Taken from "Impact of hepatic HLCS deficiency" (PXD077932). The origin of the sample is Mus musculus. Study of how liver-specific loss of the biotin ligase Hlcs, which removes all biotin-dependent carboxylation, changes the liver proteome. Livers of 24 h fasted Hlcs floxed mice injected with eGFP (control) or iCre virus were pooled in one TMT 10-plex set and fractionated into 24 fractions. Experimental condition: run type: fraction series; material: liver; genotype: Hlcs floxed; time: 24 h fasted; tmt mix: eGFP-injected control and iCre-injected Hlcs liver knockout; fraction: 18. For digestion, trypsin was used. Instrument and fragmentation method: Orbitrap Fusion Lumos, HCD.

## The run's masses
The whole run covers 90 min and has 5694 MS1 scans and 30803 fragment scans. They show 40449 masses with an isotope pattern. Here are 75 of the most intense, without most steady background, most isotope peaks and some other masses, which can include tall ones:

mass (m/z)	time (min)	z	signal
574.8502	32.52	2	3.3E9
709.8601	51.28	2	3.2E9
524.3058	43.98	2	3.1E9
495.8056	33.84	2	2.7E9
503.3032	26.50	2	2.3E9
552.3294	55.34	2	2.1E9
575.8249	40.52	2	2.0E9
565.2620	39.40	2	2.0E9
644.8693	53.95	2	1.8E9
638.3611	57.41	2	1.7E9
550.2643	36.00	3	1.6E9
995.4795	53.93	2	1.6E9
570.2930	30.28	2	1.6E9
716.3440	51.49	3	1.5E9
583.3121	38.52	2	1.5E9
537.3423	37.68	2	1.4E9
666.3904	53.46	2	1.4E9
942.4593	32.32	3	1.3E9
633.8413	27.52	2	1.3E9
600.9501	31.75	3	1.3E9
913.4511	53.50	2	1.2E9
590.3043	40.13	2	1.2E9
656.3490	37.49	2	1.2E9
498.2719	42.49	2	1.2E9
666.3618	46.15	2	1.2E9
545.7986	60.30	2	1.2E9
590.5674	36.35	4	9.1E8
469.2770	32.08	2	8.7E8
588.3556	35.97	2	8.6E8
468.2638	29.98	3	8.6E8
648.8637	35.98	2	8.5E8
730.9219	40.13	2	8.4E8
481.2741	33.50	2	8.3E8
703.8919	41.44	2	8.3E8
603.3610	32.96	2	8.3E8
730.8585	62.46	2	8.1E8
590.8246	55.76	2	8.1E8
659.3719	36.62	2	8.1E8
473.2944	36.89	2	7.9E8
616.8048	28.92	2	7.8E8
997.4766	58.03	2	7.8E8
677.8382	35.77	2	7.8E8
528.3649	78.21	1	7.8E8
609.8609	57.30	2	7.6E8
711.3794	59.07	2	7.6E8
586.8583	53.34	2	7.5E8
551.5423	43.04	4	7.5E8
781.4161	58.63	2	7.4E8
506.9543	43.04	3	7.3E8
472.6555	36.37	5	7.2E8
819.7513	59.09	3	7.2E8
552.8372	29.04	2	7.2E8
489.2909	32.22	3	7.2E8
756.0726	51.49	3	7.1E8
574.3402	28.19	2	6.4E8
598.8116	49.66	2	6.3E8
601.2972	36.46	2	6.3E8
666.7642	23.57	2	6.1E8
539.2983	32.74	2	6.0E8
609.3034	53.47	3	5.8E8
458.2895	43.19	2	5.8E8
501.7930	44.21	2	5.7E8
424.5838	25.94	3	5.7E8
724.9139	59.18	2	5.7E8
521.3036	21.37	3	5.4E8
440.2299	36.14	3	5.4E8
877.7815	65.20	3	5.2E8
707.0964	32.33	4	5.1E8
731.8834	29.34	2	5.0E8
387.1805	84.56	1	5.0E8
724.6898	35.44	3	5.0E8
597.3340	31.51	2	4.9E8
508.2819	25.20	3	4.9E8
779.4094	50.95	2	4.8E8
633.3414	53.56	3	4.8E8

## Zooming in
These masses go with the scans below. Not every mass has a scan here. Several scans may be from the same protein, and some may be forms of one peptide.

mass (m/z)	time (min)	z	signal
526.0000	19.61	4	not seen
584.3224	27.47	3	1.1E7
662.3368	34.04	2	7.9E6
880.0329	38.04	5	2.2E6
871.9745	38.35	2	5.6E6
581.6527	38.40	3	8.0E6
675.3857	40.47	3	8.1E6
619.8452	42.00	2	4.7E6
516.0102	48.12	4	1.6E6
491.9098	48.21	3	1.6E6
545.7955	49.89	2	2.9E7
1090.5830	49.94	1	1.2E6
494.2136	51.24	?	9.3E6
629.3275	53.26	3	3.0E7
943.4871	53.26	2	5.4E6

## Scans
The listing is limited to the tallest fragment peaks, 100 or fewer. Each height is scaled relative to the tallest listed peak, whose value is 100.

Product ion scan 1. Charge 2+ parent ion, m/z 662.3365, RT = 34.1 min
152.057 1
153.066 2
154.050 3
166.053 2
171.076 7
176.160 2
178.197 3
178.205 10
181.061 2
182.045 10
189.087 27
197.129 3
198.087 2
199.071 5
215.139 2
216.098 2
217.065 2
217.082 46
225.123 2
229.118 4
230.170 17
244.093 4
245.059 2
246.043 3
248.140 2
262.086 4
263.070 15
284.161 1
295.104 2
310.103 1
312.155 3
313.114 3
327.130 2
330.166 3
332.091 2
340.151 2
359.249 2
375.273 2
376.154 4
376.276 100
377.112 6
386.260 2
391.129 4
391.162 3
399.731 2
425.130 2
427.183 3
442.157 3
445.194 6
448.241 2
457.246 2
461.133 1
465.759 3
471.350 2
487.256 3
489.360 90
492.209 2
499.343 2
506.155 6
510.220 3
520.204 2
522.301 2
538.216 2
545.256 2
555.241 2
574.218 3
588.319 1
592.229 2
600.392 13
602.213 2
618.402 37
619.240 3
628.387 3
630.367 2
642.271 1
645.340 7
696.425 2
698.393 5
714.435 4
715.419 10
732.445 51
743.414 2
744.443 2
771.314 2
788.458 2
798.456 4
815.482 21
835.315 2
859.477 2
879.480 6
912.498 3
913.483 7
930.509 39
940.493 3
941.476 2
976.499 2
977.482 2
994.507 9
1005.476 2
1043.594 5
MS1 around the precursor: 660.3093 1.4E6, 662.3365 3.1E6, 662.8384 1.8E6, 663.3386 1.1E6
Explained peaks: y1+ = 376.276; y2+ = 489.360; y3+ = 618.402; y4+ = 732.445; y5+ = 879.480; y6+ = 994.507; b2+ = 217.082; b3+ = 330.166; b4+ = 445.194; b5+ = 592.229; b7+ = 835.315; y1-NH3+ = 359.249; y2-H2O+ = 471.350; y3-H2O+ = 600.392; y4-H2O+ = 714.435; y4-NH3+ = 715.419; y5-CH4SO+ = 815.482; y6-CH4SO+ = 930.509; y6-H2O+ = 976.499; y6-NH3+ = 977.482; y7-CH4SO+ = 1043.594; b2-H2O+ = 199.071; b3-H2O+ = 312.155; b4-H2O+ = 427.183; b5-H2O+ = 574.218; b6-CH4SO+ = 642.271; b7-CH4SO+ = 771.314; a2+ = 189.087; internal-NE-CO = 216.098; internal-ID = 229.118; internal-NE = 244.093; internal-M[Oxidation]N = 262.086; internal-DM[Oxidation] = 263.070; internal-IDM[Oxidation] = 376.154; internal-DM[Oxidation]N = 377.112; internal-M[Oxidation]NE = 391.129; internal-DM[Oxidation]NE = 506.155; whole tag = 230.170
Possible sequences:
* SEIDM[Oxidation]NEIK[TMT6plex] (confident)
From: Annexin A1 (Anxa1, P10107)

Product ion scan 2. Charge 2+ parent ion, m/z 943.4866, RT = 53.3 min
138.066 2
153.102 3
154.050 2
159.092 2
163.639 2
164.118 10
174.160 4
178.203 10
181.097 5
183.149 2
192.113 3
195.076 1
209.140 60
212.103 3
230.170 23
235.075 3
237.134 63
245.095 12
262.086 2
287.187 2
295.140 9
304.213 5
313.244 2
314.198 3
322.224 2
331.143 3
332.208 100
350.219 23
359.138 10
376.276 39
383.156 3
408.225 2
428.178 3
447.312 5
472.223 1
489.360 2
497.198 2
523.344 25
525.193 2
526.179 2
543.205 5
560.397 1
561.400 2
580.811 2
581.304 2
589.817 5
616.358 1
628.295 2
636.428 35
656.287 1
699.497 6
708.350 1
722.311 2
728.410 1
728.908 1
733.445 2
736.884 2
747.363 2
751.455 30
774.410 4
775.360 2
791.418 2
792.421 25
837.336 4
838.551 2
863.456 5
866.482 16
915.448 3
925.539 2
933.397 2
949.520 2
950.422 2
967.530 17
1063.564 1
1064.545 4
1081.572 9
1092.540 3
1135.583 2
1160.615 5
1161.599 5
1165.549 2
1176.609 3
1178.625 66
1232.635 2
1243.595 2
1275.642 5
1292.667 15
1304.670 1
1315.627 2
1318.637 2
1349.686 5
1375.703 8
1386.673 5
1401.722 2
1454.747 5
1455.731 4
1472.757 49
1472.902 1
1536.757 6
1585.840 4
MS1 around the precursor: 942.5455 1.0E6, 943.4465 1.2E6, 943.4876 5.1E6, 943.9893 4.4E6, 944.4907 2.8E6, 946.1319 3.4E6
Explained peaks: y1+ = 376.276; y2+ = 523.344; y3+ = 636.428; y4+ = 751.455; y5+ = 866.482; y6+ = 967.530; y7+ = 1081.572; y8+ = 1178.625; y8++ = 589.817; y9+ = 1292.667; y11+ = 1536.757; b2+ = 237.134; b3+ = 350.219; b6+ = 708.350; y4-H2O+ = 733.445; y6-H2O+ = 949.520; y7-H2O+ = 1063.564; y7-NH3+ = 1064.545; y8-H2O+ = 1160.615; y8-NH3+ = 1161.599; y8-H2O++ = 580.811; y8-NH3++ = 581.304; y9-NH3+ = 1275.642; y10-CH4SO+ = 1375.703; y11-CH4SO+ = 1472.757; y12-CH4SO+ = 1585.840; b3-H2O+ = 332.208; a2+ = 209.140; a3+ = 322.224; internal-NP = 212.103; internal-PM[Oxidation] = 245.095; internal-M[Oxidation]N = 262.086; internal-PM[Oxidation]N = 359.138; internal-PNTD = 428.178; internal-IPM[Oxidation]N = 472.223; internal-PNTDD = 543.205; internal-PNTDDL = 656.287; whole tag = 230.170
Possible sequences:
* HVIPM[Oxidation]NPNTDDLFK[TMT6plex] (fairly confident)
From: Plastin-3 (Pls3, Q99K51)

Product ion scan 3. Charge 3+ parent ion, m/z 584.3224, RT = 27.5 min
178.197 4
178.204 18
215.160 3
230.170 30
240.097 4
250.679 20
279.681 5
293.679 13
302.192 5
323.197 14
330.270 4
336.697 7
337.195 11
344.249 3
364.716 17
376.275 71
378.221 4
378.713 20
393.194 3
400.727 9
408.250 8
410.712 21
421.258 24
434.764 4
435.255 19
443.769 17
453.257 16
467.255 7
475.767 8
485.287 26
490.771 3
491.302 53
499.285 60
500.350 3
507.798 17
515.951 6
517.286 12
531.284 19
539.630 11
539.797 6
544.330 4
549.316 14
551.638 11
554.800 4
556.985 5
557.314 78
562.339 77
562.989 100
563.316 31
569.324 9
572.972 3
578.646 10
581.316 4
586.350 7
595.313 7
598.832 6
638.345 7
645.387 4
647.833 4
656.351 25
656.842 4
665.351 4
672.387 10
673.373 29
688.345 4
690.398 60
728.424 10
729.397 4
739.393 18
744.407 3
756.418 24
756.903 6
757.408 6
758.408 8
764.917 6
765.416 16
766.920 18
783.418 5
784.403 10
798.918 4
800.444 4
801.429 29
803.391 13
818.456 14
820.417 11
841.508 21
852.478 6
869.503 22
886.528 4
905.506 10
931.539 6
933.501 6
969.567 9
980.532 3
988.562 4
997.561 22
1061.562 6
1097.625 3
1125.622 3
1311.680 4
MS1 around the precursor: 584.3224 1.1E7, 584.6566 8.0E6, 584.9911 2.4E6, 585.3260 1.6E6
Explained peaks: y1+ = 376.275; y2+ = 491.302; y3+ = 562.339; y4+ = 690.398; y5+ = 818.456; y6+ = 931.539; y9++ = 647.833; b3+ = 586.350; b3++ = 293.679; b4++ = 337.195; b5+ = 820.417; b5++ = 410.712; b6+ = 933.501; b6++ = 467.255; b7+ = 1061.562; b7++ = 531.284; b8++ = 595.313; b10++ = 688.345; y3-H2O+ = 544.330; y4-H2O+ = 672.387; y4-H2O++ = 336.697; y5-H2O+ = 800.444; y5-NH3+ = 801.429; y5-H2O++ = 400.727; b3-NH3+ = 569.324; b4-NH3+ = 656.351; b5-CH4SO+ = 756.418; b5-NH3+ = 803.391; b6-CH4SO+ = 869.503; b7-CH4SO+ = 997.561; b8-CH4SO+ = 1125.622; b10-CH4SO+ = 1311.680; a6+ = 905.506; parent-CH4SO+++ = 562.989; parent-NH3+++ = 578.646; whole tag = 230.170
Possible sequences:
* [TMT6plex]-RAESM[Oxidation]LQQADK[TMT6plex] (confident)
From: Plastin-3 (Pls3, Q99K51)

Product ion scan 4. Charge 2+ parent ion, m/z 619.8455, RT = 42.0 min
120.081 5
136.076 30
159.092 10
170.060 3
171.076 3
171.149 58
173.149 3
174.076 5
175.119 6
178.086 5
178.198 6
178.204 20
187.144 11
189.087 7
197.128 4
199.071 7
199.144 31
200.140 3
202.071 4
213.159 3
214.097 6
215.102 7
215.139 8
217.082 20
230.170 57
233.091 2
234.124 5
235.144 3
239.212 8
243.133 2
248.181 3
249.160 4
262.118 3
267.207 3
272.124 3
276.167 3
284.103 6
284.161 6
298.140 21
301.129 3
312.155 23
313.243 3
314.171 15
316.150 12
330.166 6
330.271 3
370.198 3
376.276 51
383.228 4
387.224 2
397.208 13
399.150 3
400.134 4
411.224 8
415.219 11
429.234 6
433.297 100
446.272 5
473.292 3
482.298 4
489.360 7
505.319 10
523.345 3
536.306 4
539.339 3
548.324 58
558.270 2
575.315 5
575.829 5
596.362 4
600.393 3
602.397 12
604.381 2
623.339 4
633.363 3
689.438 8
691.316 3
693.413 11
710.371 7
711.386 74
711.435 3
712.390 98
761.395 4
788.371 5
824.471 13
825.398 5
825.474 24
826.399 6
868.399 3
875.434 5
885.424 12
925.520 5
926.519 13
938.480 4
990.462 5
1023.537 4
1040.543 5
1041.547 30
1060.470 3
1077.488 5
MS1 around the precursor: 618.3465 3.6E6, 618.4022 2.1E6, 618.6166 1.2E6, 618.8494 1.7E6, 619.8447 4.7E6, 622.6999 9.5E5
Explained peaks: y1+ = 376.276; y2+ = 433.297; y3+ = 548.324; y4+ = 711.386; y5+ = 824.471; y6+ = 925.520; y7+ = 1040.543; b2+ = 199.144; b3+ = 314.171; b4+ = 415.219; b4-H2O+ = 397.208; a2+ = 171.149; a4+ = 387.224; internal-TL-CO = 187.144; internal-DT-CO = 189.087; internal-TL-H2O = 197.128; internal-DT-H2O = 199.071; internal-VD = 215.102; internal-TL = 215.139; internal-DT = 217.082; internal-VDT-H2O = 298.140; internal-DTL-H2O = 312.155; internal-VDT = 316.150; internal-DTL = 330.166; internal-VDTL = 429.234; immonium Y = 136.076; whole tag = 230.170
Possible sequences:
* VVDTLYDGK[TMT6plex] (confident)
From: Tight junction protein 2 (Tjp2, Q9Z0U1)

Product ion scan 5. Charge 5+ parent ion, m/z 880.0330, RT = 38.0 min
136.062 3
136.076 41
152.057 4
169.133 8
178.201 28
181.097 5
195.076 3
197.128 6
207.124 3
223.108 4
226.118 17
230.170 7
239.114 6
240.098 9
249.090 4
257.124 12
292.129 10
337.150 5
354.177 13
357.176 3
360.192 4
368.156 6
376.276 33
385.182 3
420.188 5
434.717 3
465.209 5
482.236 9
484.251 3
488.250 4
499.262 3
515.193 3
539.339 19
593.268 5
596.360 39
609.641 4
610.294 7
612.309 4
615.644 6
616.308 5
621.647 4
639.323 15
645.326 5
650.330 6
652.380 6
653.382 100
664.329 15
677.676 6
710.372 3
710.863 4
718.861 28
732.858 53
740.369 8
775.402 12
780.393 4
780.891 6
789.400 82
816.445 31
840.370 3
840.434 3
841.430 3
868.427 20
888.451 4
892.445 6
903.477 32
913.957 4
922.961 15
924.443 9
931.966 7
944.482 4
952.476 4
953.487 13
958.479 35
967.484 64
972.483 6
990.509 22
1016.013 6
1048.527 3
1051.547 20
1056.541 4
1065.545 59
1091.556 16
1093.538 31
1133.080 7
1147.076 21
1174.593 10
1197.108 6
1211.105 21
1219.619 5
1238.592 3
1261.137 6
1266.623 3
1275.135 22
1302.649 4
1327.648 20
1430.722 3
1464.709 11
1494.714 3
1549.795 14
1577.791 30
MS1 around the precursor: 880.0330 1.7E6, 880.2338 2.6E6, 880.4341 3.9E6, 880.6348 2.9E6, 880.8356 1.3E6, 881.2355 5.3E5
Explained peaks: y1+ = 376.276; y2+ = 539.339; y3+ = 596.360; y4+ = 653.382; y5+ = 816.445; y6+ = 903.477; y7+ = 990.509; y8+ = 1091.556; y9+ = 1238.592; y11+ = 1494.714; y14++ = 924.443; b4+ = 484.251; b5+ = 612.309; b6+ = 740.369; b7+ = 868.427; b7++ = 434.717; b9+ = 1093.538; b11+ = 1327.648; b11++ = 664.329; b12+ = 1464.709; b12++ = 732.858; b13+ = 1577.791; b13++ = 789.400; b15++ = 888.451; b16++ = 931.966; b16+++ = 621.647; b17++ = 967.484; b17+++ = 645.326; b18++ = 1016.013; b18+++ = 677.676; b19++ = 1065.545; b20++ = 1147.076; b21++ = 1211.105; b22++ = 1275.135; y9-CH4SO+ = 1174.593; y10-CH4SO+ = 1302.649; y14-CH4SO++ = 892.445; b13-H2O++ = 780.393; b13-NH3++ = 780.891; b16-H2O++ = 922.961; b17-H2O++ = 958.479; b19-H2O++ = 1056.541; b22-NH3++ = 1266.623; a7+ = 840.434; a13+ = 1549.795; internal-PV-CO = 169.133; internal-PV = 197.128; internal-QP = 226.118; internal-M[Oxidation]T = 249.090; internal-QQ = 257.124; internal-YQ = 292.129; internal-QQP = 354.177; internal-PTSA = 357.176; internal-PVY = 360.192; internal-QQQ = 385.182; internal-YQQ = 420.188; internal-QQQP = 482.236; internal-PVYQ = 488.250; internal-PQQQQ = 610.294; internal-PVYQQ = 616.308; internal-PQPHHI = 710.372; immonium Y = 136.076; whole tag = 230.170; a7+ M+1 = 841.430
Possible sequences:
* RPTEQQQPQPHHIPTSAPVYQQPQQQQM[Oxidation]TSSYGGYK[TMT6plex] (confident)
From: LIM and SH3 domain protein 1 (Lasp1, Q61792)

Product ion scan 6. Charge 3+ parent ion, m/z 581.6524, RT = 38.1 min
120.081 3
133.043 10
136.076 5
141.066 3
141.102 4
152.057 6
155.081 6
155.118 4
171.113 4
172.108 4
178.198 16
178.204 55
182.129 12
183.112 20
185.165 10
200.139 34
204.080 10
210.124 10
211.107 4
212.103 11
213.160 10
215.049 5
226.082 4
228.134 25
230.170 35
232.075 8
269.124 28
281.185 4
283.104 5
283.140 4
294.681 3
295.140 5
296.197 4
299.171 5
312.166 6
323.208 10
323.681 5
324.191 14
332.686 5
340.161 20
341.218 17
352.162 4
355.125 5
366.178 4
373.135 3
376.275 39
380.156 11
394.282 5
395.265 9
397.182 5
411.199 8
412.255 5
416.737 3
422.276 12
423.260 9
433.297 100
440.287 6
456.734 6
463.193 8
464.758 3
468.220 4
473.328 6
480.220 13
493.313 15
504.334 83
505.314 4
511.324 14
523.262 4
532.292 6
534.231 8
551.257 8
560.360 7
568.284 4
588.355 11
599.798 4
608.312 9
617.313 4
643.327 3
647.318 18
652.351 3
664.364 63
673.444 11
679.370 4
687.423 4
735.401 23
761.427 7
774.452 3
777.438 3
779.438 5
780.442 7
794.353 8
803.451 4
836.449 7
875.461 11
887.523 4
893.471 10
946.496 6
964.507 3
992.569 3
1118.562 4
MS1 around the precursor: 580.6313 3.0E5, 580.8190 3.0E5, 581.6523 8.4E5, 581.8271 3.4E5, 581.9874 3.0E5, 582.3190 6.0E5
Explained peaks: y1+ = 376.275; y2+ = 433.297; y3+ = 504.334; y4+ = 664.364; y4++ = 332.686; y5+ = 735.401; y6+ = 836.449; y7+ = 893.471; y8+ = 964.507; y10++ = 568.284; b2+ = 228.134; b3+ = 341.218; b4+ = 440.287; b5+ = 511.324; b8+ = 779.438; y7-H2O+ = 875.461; y8-H2O+ = 946.496; y12-H2O++ = 643.327; b2-H2O+ = 210.124; b2-NH3+ = 211.107; b3-H2O+ = 323.208; b3-NH3+ = 324.191; b4-H2O+ = 422.276; b4-NH3+ = 423.260; b5-H2O+ = 493.313; b8-H2O+ = 761.427; a2+ = 200.139; internal-PG = 155.081; internal-VA = 171.113; internal-VL-CO = 185.165; internal-AC[Carbamidomethyl]-CO = 204.080; internal-VL = 213.160; internal-AC[Carbamidomethyl] = 232.075; internal-PGN = 269.124; internal-APGN = 340.161; internal-PGNAG = 397.182; immonium C(cam) = 133.043; whole tag = 230.170
Possible sequences:
* QVLVAPGNAGTAC[Carbamidomethyl]AGK[TMT6plex] (confident)
From: Trifunctional purine biosynthetic protein adenosine-3 (Gart, Q64737)

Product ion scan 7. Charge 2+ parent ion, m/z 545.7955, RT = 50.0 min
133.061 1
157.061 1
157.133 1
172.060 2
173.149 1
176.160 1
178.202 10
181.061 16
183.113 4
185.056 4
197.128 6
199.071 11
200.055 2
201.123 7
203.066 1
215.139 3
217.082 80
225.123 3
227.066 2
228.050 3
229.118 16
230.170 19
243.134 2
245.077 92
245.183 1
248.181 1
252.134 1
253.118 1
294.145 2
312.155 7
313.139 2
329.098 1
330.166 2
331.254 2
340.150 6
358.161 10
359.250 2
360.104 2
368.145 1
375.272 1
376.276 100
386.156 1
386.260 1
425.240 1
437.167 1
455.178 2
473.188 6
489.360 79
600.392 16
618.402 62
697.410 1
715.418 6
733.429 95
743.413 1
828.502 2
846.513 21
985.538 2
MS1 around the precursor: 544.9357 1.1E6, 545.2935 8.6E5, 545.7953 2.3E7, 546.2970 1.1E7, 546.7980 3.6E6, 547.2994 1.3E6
Explained peaks: y1+ = 376.276; y2+ = 489.360; y3+ = 618.402; y4+ = 733.429; y5+ = 846.513; b2+ = 245.077; b3+ = 358.161; b4+ = 473.188; y1-NH3+ = 359.250; y3-H2O+ = 600.392; y4-H2O+ = 715.418; y5-H2O+ = 828.502; b2-H2O+ = 227.066; b3-H2O+ = 340.150; b4-H2O+ = 455.178; a2+ = 217.082; a3+ = 330.166; internal-LD-CO = 201.123; internal-EL-CO = 215.139; internal-EL-H2O = 225.123; internal-LD = 229.118; internal-EL = 243.134; whole tag = 230.170
Possible sequences:
* DELDELK[TMT6plex] (confident)
From: Plastin-3 (Pls3, Q99K51) (or a close relative)

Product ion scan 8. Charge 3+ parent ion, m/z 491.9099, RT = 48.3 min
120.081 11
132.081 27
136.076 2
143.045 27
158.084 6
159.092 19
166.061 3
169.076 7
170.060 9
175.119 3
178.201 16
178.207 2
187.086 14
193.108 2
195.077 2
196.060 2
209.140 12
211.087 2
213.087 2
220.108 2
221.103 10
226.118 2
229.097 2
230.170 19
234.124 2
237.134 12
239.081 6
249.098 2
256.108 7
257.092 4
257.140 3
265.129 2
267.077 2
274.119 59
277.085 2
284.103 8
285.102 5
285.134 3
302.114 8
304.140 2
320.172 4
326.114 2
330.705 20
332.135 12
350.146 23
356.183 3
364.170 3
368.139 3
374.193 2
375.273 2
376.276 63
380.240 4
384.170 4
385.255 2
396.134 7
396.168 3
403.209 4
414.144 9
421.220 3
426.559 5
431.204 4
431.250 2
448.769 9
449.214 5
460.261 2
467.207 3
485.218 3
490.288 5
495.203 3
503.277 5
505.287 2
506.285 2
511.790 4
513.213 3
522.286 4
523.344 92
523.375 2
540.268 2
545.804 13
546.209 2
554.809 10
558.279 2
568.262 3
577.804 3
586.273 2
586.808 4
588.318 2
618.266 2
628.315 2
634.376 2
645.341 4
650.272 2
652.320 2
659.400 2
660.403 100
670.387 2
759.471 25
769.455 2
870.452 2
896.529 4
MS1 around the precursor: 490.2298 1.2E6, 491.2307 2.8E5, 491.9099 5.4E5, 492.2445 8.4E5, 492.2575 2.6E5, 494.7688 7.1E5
Explained peaks: y1+ = 376.276; y2+ = 523.344; y3+ = 660.403; y3++ = 330.705; y4+ = 759.471; y4++ = 380.240; y5+ = 896.529; y5++ = 448.769; y6++ = 522.286; y7++ = 586.808; b2+ = 302.114; y6-CH4SO++ = 490.288; y7-CH4SO++ = 554.809; y7-H2O++ = 577.804; b2-H2O+ = 284.103; a2+ = 274.119; internal-HV-CO = 209.140; internal-HV = 237.134; internal-HF-CO = 257.140; internal-EM[Oxidation] = 277.085; internal-M[Oxidation]H = 285.102; internal-HF = 285.134; internal-HVH = 374.193; internal-M[Oxidation]HV = 384.170; internal-EM[Oxidation]H-H2O = 396.134; internal-EM[Oxidation]H = 414.144; internal-EM[Oxidation]HV = 513.213; immonium F = 120.081; immonium W = 159.092; whole tag = 230.170
Possible sequences:
* DWEM[Oxidation]HVHFK[TMT6plex] (confident)
From: Vesicular integral-membrane protein VIP36 (Lman2, Q9DBH5)

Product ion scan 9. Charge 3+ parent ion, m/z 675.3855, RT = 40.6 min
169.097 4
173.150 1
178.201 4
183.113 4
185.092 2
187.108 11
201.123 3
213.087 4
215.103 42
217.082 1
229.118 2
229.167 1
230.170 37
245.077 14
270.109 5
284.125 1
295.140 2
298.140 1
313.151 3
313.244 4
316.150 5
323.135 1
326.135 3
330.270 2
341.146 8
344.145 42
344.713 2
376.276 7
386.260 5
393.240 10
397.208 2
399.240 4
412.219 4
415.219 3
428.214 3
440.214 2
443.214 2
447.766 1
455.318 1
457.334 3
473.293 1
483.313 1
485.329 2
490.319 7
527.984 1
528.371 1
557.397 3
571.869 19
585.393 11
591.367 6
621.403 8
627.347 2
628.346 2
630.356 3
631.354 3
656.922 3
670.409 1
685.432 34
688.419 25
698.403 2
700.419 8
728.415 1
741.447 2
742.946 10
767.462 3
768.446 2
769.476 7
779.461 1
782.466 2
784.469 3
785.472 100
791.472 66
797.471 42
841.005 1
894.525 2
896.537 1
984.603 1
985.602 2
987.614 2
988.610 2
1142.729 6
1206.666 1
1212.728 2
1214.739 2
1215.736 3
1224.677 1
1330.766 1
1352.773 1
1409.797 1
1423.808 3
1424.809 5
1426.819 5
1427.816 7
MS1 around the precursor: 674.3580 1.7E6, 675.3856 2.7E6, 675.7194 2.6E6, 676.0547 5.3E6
Explained peaks: y1+ = 376.276; y2+ = 490.319; y3+ = 591.367; y4+ = 688.419; y4++ = 344.713; y5+ = 785.472; y5++ = 393.240; y6+ = 1142.729; y6++ = 571.869; y7++ = 621.403; y8++ = 656.922; y9++ = 685.432; y10++ = 742.946; y11++ = 791.472; y12++ = 841.005; b2+ = 215.103; b3+ = 344.145; b4+ = 443.214; y2-NH3+ = 473.293; y4-H2O+ = 670.409; y5-H2O+ = 767.462; y5-NH3+ = 768.446; y11-H2O++ = 782.466; b3-H2O+ = 326.135; a2+ = 187.108; a3+ = 316.150; a4+ = 415.219; internal-PD-CO = 185.092; internal-EV-CO = 201.123; internal-PD = 213.087; internal-DE-CO = 217.082; internal-EV = 229.118; internal-DE = 245.077; internal-PDG = 270.109; internal-PTN-H2O = 295.140; internal-PTN = 313.151; internal-PDGA = 341.146; internal-PDGAV = 440.214; internal-K[TMT6plex]P = 455.318; internal-VK[TMT6plex] = 457.334; internal-AVK[TMT6plex] = 528.371; internal-GAVK[TMT6plex] = 585.393; internal-PDGAVK[TMT6plex] = 797.471; whole tag = 230.170
Possible sequences:
* VDEVPDGAVK[TMT6plex]PPTNK[TMT6plex] (confident)
From: PC4 and SFRS1-interacting protein (Psip1, Q99JF8)

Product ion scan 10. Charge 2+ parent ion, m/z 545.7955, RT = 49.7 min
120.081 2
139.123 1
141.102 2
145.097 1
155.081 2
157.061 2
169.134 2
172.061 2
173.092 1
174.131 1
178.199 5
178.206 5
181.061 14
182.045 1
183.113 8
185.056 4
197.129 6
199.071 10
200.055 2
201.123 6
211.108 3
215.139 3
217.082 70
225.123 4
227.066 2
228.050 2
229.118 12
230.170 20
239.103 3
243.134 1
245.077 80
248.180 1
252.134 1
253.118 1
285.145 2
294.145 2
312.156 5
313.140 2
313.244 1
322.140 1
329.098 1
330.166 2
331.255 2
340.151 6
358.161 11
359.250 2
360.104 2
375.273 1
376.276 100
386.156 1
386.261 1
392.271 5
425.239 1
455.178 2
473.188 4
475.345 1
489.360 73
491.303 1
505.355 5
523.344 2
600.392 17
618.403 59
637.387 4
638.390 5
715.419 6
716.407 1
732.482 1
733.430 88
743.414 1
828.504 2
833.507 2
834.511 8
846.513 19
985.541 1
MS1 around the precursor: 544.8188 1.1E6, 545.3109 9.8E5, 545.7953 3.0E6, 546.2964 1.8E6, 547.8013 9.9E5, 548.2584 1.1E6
The same precursor as scan 7 and at about the same time. Shared peaks include scan 7's b2+, b3+, b4+, y1+, y2+, y3+, y4+ and y5+.
Explained peaks: y1+ = 376.276; y2+ = 489.360; y3+ = 618.403; y4+ = 733.430; y5+ = 846.513; b2+ = 245.077; b3+ = 358.161; b4+ = 473.188; y1-NH3+ = 359.250; y3-H2O+ = 600.392; y4-H2O+ = 715.419; y4-NH3+ = 716.407; y5-H2O+ = 828.504; b2-H2O+ = 227.066; b3-H2O+ = 340.151; b4-H2O+ = 455.178; a2+ = 217.082; a3+ = 330.166; internal-LD-CO = 201.123; internal-EL-CO = 215.139; internal-EL-H2O = 225.123; internal-LD = 229.118; internal-EL = 243.134; whole tag = 230.170
Possible sequences:
* DELDELK[TMT6plex] (confident)
From: Plastin-3 (Pls3, Q99K51) (or a close relative)

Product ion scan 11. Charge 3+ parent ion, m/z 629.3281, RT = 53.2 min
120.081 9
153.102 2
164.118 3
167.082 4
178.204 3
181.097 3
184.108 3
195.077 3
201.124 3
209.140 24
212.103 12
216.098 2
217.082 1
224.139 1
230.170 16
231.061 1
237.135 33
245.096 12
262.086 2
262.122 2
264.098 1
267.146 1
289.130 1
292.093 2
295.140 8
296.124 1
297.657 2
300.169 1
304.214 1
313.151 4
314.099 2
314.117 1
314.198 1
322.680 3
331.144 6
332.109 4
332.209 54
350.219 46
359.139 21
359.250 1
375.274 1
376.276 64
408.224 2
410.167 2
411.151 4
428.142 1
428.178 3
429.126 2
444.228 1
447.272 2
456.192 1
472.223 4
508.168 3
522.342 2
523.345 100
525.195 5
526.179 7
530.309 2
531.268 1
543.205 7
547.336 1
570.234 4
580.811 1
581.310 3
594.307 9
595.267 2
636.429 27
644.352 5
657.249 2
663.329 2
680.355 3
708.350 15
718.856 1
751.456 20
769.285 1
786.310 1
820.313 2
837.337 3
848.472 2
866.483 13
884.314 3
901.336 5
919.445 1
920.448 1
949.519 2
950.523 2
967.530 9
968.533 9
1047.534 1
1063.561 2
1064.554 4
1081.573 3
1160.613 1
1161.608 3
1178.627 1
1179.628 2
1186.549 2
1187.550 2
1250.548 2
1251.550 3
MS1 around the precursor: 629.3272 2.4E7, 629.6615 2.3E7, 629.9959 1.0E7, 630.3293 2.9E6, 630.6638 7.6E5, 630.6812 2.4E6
The same neutral mass as scan 2, at another charge and at about the same time. Shared peaks include that scan's y1+, y2+, y3+, y4+, y5+, y6+, y7+ and y8+.
Explained peaks: y1+ = 376.276; y2+ = 523.345; y3+ = 636.429; y4+ = 751.456; y5+ = 866.483; y6+ = 967.530; y7+ = 1081.573; y8+ = 1178.627; b2+ = 237.135; b3+ = 350.219; b4+ = 447.272; b4++ = 224.139; b5+ = 594.307; b5++ = 297.657; b6+ = 708.350; b8+ = 919.445; b11+ = 1250.548; y1-NH3+ = 359.250; y5-H2O+ = 848.472; y6-H2O+ = 949.519; y7-H2O+ = 1063.561; y7-NH3+ = 1064.554; y8-H2O+ = 1160.613; y8-NH3+ = 1161.608; y8-H2O++ = 580.811; b3-H2O+ = 332.209; b5-CH4SO+ = 530.309; b6-CH4SO+ = 644.352; b11-CH4SO+ = 1186.549; a2+ = 209.140; a6+ = 680.355; internal-NP-CO = 184.108; internal-NP = 212.103; internal-NT = 216.098; internal-TD = 217.082; internal-DD = 231.061; internal-PM[Oxidation] = 245.096; internal-M[Oxidation]N = 262.086; internal-PNT-H2O = 295.140; internal-PNT = 313.151; internal-TDD-H2O = 314.099; internal-TDD = 332.109; internal-PM[Oxidation]N = 359.139; internal-PNTD = 428.178; internal-PM[Oxidation]NP = 456.192; internal-IPM[Oxidation]N = 472.223; internal-PNTDD = 543.205; internal-PM[Oxidation]NPN = 570.234; immonium F = 120.081; whole tag = 230.170; b8+ M+1 = 920.448; y6-H2O+ M+1 = 950.523; y6+ M+1 = 968.533; y8+ M+1 = 1179.628
Possible sequences:
* HVIPM[Oxidation]NPNTDDLFK[TMT6plex] (confident)
From: Plastin-3 (Pls3, Q99K51)

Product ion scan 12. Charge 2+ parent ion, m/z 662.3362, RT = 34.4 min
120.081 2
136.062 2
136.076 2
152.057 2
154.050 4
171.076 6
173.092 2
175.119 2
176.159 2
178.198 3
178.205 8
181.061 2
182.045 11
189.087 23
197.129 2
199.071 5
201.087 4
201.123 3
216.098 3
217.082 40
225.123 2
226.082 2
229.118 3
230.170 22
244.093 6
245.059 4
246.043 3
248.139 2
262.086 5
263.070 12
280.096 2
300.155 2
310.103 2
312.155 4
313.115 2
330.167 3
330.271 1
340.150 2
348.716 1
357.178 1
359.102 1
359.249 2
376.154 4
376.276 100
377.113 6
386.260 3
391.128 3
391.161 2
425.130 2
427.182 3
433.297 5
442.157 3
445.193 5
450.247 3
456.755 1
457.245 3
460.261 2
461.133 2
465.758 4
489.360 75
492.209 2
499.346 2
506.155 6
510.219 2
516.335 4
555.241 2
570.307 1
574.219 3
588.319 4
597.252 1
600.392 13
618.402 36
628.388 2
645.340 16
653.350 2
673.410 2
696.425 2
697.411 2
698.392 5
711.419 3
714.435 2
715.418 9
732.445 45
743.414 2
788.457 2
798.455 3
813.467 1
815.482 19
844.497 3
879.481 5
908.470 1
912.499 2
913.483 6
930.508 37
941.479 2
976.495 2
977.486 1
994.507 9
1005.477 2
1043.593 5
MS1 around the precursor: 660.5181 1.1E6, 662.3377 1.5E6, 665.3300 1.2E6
The same precursor as scan 1 and at about the same time. Shared peaks include that scan's b3+, b4+, y1+, y2+, y3+, y4+, y5+ and y6+.
Explained peaks: y1+ = 376.276; y2+ = 489.360; y3+ = 618.402; y4+ = 732.445; y5+ = 879.481; y6+ = 994.507; b2+ = 217.082; b3+ = 330.167; b4+ = 445.193; y1-NH3+ = 359.249; y3-H2O+ = 600.392; y4-H2O+ = 714.435; y4-NH3+ = 715.418; y5-CH4SO+ = 815.482; y6-CH4SO+ = 930.508; y6-H2O+ = 976.495; y6-NH3+ = 977.486; y7-CH4SO+ = 1043.593; b2-H2O+ = 199.071; b3-H2O+ = 312.155; b4-H2O+ = 427.182; b5-H2O+ = 574.219; a2+ = 189.087; internal-ID-CO = 201.123; internal-NE-CO = 216.098; internal-NE-H2O = 226.082; internal-ID = 229.118; internal-NE = 244.093; internal-M[Oxidation]N = 262.086; internal-DM[Oxidation] = 263.070; internal-NEI = 357.178; internal-IDM[Oxidation] = 376.154; internal-DM[Oxidation]N = 377.113; internal-M[Oxidation]NE = 391.128; internal-DM[Oxidation]NE = 506.155; whole tag = 230.170
Possible sequences:
* SEIDM[Oxidation]NEIK[TMT6plex] (confident)
From: Annexin A1 (Anxa1, P10107)

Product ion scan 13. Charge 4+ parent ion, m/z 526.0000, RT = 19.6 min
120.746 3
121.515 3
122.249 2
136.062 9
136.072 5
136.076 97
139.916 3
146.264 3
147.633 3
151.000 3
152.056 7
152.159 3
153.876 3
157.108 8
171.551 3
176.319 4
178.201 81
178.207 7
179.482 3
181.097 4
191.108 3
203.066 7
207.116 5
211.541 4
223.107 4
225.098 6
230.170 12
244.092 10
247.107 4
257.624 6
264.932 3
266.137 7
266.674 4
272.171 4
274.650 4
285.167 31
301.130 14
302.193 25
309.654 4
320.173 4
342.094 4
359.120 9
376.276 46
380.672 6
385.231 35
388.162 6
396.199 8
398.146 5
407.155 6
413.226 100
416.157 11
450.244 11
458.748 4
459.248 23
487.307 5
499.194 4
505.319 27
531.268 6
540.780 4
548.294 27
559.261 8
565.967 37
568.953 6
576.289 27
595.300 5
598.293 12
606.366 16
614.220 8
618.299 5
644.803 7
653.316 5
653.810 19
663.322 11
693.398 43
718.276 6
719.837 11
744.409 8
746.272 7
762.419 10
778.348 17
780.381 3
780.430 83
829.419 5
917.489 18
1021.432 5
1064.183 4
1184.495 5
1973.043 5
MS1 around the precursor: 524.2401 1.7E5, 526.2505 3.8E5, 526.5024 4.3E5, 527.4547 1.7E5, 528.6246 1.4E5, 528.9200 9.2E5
Explained peaks: y1+ = 376.276; y2+ = 505.319; y3+ = 606.366; y4+ = 693.398; y5+ = 780.430; y6+ = 917.489; y6++ = 459.248; y7++ = 540.780; y8++ = 598.293; y10++ = 719.837; b2+ = 285.167; b3+ = 413.226; b3++ = 207.116; b4+ = 576.289; b5+ = 663.322; b6+ = 778.348; b8+ = 1021.432; b9+ = 1184.495; y2-H2O+ = 487.307; y5-H2O+ = 762.419; y6-H2O++ = 450.244; y9-H2O++ = 653.316; y9-NH3++ = 653.810; b3-NH3+ = 396.199; b4-NH3+ = 559.261; b6-H2O++ = 380.672; a3+ = 385.231; a4+ = 548.294; internal-SD = 203.066; internal-HS = 225.098; internal-DQ = 244.092; internal-YH = 301.130; internal-DQD = 359.120; internal-YHS = 388.162; internal-QDY = 407.155; internal-DYH = 416.157; immonium Y = 136.076; whole tag = 230.170
Possible sequences:
* RQQYSDQDYHSSTEK[TMT6plex] (confident)
From: Tight junction protein 2 (Tjp2, Q9Z0U1)

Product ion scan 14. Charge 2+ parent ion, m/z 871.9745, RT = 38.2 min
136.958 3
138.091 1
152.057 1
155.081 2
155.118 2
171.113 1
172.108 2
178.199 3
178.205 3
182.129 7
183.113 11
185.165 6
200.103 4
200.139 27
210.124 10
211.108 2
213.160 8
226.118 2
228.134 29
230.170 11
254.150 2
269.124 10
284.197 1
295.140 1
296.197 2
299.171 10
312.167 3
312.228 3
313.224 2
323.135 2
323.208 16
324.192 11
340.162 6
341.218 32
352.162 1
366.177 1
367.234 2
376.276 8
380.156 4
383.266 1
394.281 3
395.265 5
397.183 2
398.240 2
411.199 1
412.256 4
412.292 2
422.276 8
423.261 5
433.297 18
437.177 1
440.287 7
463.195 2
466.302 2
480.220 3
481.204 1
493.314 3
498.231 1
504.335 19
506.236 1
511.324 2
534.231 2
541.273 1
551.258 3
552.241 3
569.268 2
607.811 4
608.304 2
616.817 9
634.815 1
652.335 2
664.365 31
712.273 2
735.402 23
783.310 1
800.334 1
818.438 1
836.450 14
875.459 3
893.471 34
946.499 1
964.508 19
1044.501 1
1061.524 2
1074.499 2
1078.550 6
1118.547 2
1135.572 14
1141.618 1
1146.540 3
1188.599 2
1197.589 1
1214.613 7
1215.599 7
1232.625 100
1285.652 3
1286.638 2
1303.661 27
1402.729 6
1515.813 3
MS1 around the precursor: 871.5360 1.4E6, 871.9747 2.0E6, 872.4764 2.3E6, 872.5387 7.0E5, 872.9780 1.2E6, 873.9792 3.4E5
Same neutral mass as scan 6, at another charge and at about the same time. The peaks in common include scan 6's y1+, y2+, y3+, y4+, y5+, y6+, y7+ and y8+.
Explained peaks: y1+ = 376.276; y2+ = 433.297; y3+ = 504.335; y4+ = 664.365; y5+ = 735.402; y6+ = 836.450; y7+ = 893.471; y8+ = 964.508; y9+ = 1078.550; y10+ = 1135.572; y11+ = 1232.625; y11++ = 616.817; y12+ = 1303.661; y12++ = 652.335; y13+ = 1402.729; y14+ = 1515.813; b2+ = 228.134; b3+ = 341.218; b4+ = 440.287; b5+ = 511.324; y6-H2O+ = 818.438; y7-H2O+ = 875.459; y8-H2O+ = 946.499; y9-NH3+ = 1061.524; y10-NH3+ = 1118.547; y11-H2O+ = 1214.613; y11-NH3+ = 1215.599; y11-H2O++ = 607.811; y11-NH3++ = 608.304; y12-H2O+ = 1285.652; y12-NH3+ = 1286.638; b2-H2O+ = 210.124; b2-NH3+ = 211.108; b3-H2O+ = 323.208; b3-NH3+ = 324.192; b4-H2O+ = 422.276; b4-NH3+ = 423.261; b5-H2O+ = 493.314; a2+ = 200.139; a3+ = 313.224; a4+ = 412.292; internal-PG = 155.081; internal-VA = 171.113; internal-VL-CO = 185.165; internal-VL = 213.160; internal-APG = 226.118; internal-PGN = 269.124; internal-LVA = 284.197; internal-VLV = 312.228; internal-APGN = 340.162; internal-VLVA = 383.266; internal-PGNAG = 397.183; internal-PGNAGT = 498.231; whole tag = 230.170
Possible sequences:
* QVLVAPGNAGTAC[Carbamidomethyl]AGK[TMT6plex] (confident)
From: Trifunctional purine biosynthetic protein adenosine-3 (Gart, Q64737)

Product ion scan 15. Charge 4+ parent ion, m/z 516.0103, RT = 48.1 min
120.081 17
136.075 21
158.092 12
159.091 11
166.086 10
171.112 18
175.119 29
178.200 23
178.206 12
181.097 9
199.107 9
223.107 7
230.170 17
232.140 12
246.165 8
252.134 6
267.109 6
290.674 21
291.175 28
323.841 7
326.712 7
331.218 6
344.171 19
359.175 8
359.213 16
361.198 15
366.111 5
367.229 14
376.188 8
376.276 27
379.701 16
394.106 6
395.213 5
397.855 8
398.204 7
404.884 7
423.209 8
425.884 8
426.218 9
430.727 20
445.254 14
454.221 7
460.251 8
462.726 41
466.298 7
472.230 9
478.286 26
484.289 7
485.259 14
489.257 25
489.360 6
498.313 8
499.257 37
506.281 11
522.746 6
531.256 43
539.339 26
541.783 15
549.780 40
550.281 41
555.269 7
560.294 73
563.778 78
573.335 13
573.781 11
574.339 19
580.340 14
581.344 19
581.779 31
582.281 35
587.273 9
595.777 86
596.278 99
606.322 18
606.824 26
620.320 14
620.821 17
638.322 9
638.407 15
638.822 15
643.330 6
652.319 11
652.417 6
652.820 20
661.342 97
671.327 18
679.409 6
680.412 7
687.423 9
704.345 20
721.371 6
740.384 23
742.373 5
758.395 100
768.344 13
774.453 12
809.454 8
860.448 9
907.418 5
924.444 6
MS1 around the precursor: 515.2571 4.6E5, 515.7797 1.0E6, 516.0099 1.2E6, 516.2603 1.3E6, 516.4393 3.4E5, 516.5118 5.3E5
Explained peaks: y1+ = 175.119; y2+ = 361.198; y3+ = 489.257; y4+ = 560.294; y5+ = 661.342; y6+ = 758.395; y6++ = 379.701; b1+ = 359.213; b2+ = 506.281; b4+ = 768.344; b5+ = 924.444; b5++ = 462.726; b6++ = 531.256; b7++ = 595.777; b8++ = 652.319; y1-NH3+ = 158.092; y2-NH3+ = 344.171; y3-NH3+ = 472.230; y5-H2O+ = 643.330; y6-H2O+ = 740.384; b4-CH4SO+ = 704.345; b5-CH4SO+ = 860.448; b5-NH3+ = 907.418; b6-NH3++ = 522.746; a1+ = 331.218; a2+ = 478.286; internal-PT-CO = 171.112; internal-PT-H2O = 181.097; internal-PT = 199.107; internal-HE = 267.109; internal-PTAQ = 398.204; internal-RHE = 423.209; immonium F = 120.081; immonium W = 159.091; whole tag = 230.170; b7++ M+1 = 596.278
Possible sequences:
* [TMT6plex]-EFM[Oxidation]DRHEIPTAQWR (confident)
From: Trifunctional purine biosynthetic protein adenosine-3 (Gart, Q64737)

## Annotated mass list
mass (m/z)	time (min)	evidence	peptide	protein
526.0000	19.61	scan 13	RQQYSDQDYHSSTEK[TMT6plex]	Tjp2
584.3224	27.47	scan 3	[TMT6plex]-RAESM[Oxidation]LQQADK[TMT6plex]	Pls3
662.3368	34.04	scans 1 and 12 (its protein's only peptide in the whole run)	SEIDM[Oxidation]NEIK[TMT6plex]	Anxa1 (rests on one peptide)
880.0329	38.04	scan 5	RPTEQQQPQPHHIPTSAPVYQQPQQQQM[Oxidation]TSSYGGYK[TMT6plex]	Lasp1
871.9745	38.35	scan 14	QVLVAPGNAGTAC[Carbamidomethyl]AGK[TMT6plex]	Gart
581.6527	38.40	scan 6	QVLVAPGNAGTAC[Carbamidomethyl]AGK[TMT6plex]	Gart
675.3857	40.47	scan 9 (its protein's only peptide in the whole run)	VDEVPDGAVK[TMT6plex]PPTNK[TMT6plex]	Psip1 (rests on one peptide)
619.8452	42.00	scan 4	VVDTLYDGK[TMT6plex]	Tjp2
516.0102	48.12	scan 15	[TMT6plex]-EFM[Oxidation]DRHEIPTAQWR	Gart
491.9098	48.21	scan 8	DWEM[Oxidation]HVHFK[TMT6plex]	Lman2
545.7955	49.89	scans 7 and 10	DELDELK[TMT6plex]	Pls3 (or a close relative)
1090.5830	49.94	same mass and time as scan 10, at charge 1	DELDELK[TMT6plex]	Pls3 (or a close relative)
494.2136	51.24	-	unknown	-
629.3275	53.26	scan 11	HVIPM[Oxidation]NPNTDDLFK[TMT6plex]	Pls3
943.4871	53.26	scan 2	HVIPM[Oxidation]NPNTDDLFK[TMT6plex]	Pls3

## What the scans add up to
- Scans 2, 3, 7, 10 and 11: 3 peptides of Plastin-3 (Pls3, Q99K51). These scans cover residues 12-18, 145-158 and 336-346 of its 630 residues. 1 of the peptides could also come from a close relative.
- Scans 4 and 13: 2 peptides of Tight junction protein 2 (Tjp2, Q9Z0U1). These scans cover residues 400-414 and 613-621 of its 1167 residues.
- Scans 6, 14 and 15: 2 peptides of Trifunctional purine biosynthetic protein adenosine-3 (Gart, Q64737). These scans cover residues 29-44 and 112-125 of its 1010 residues.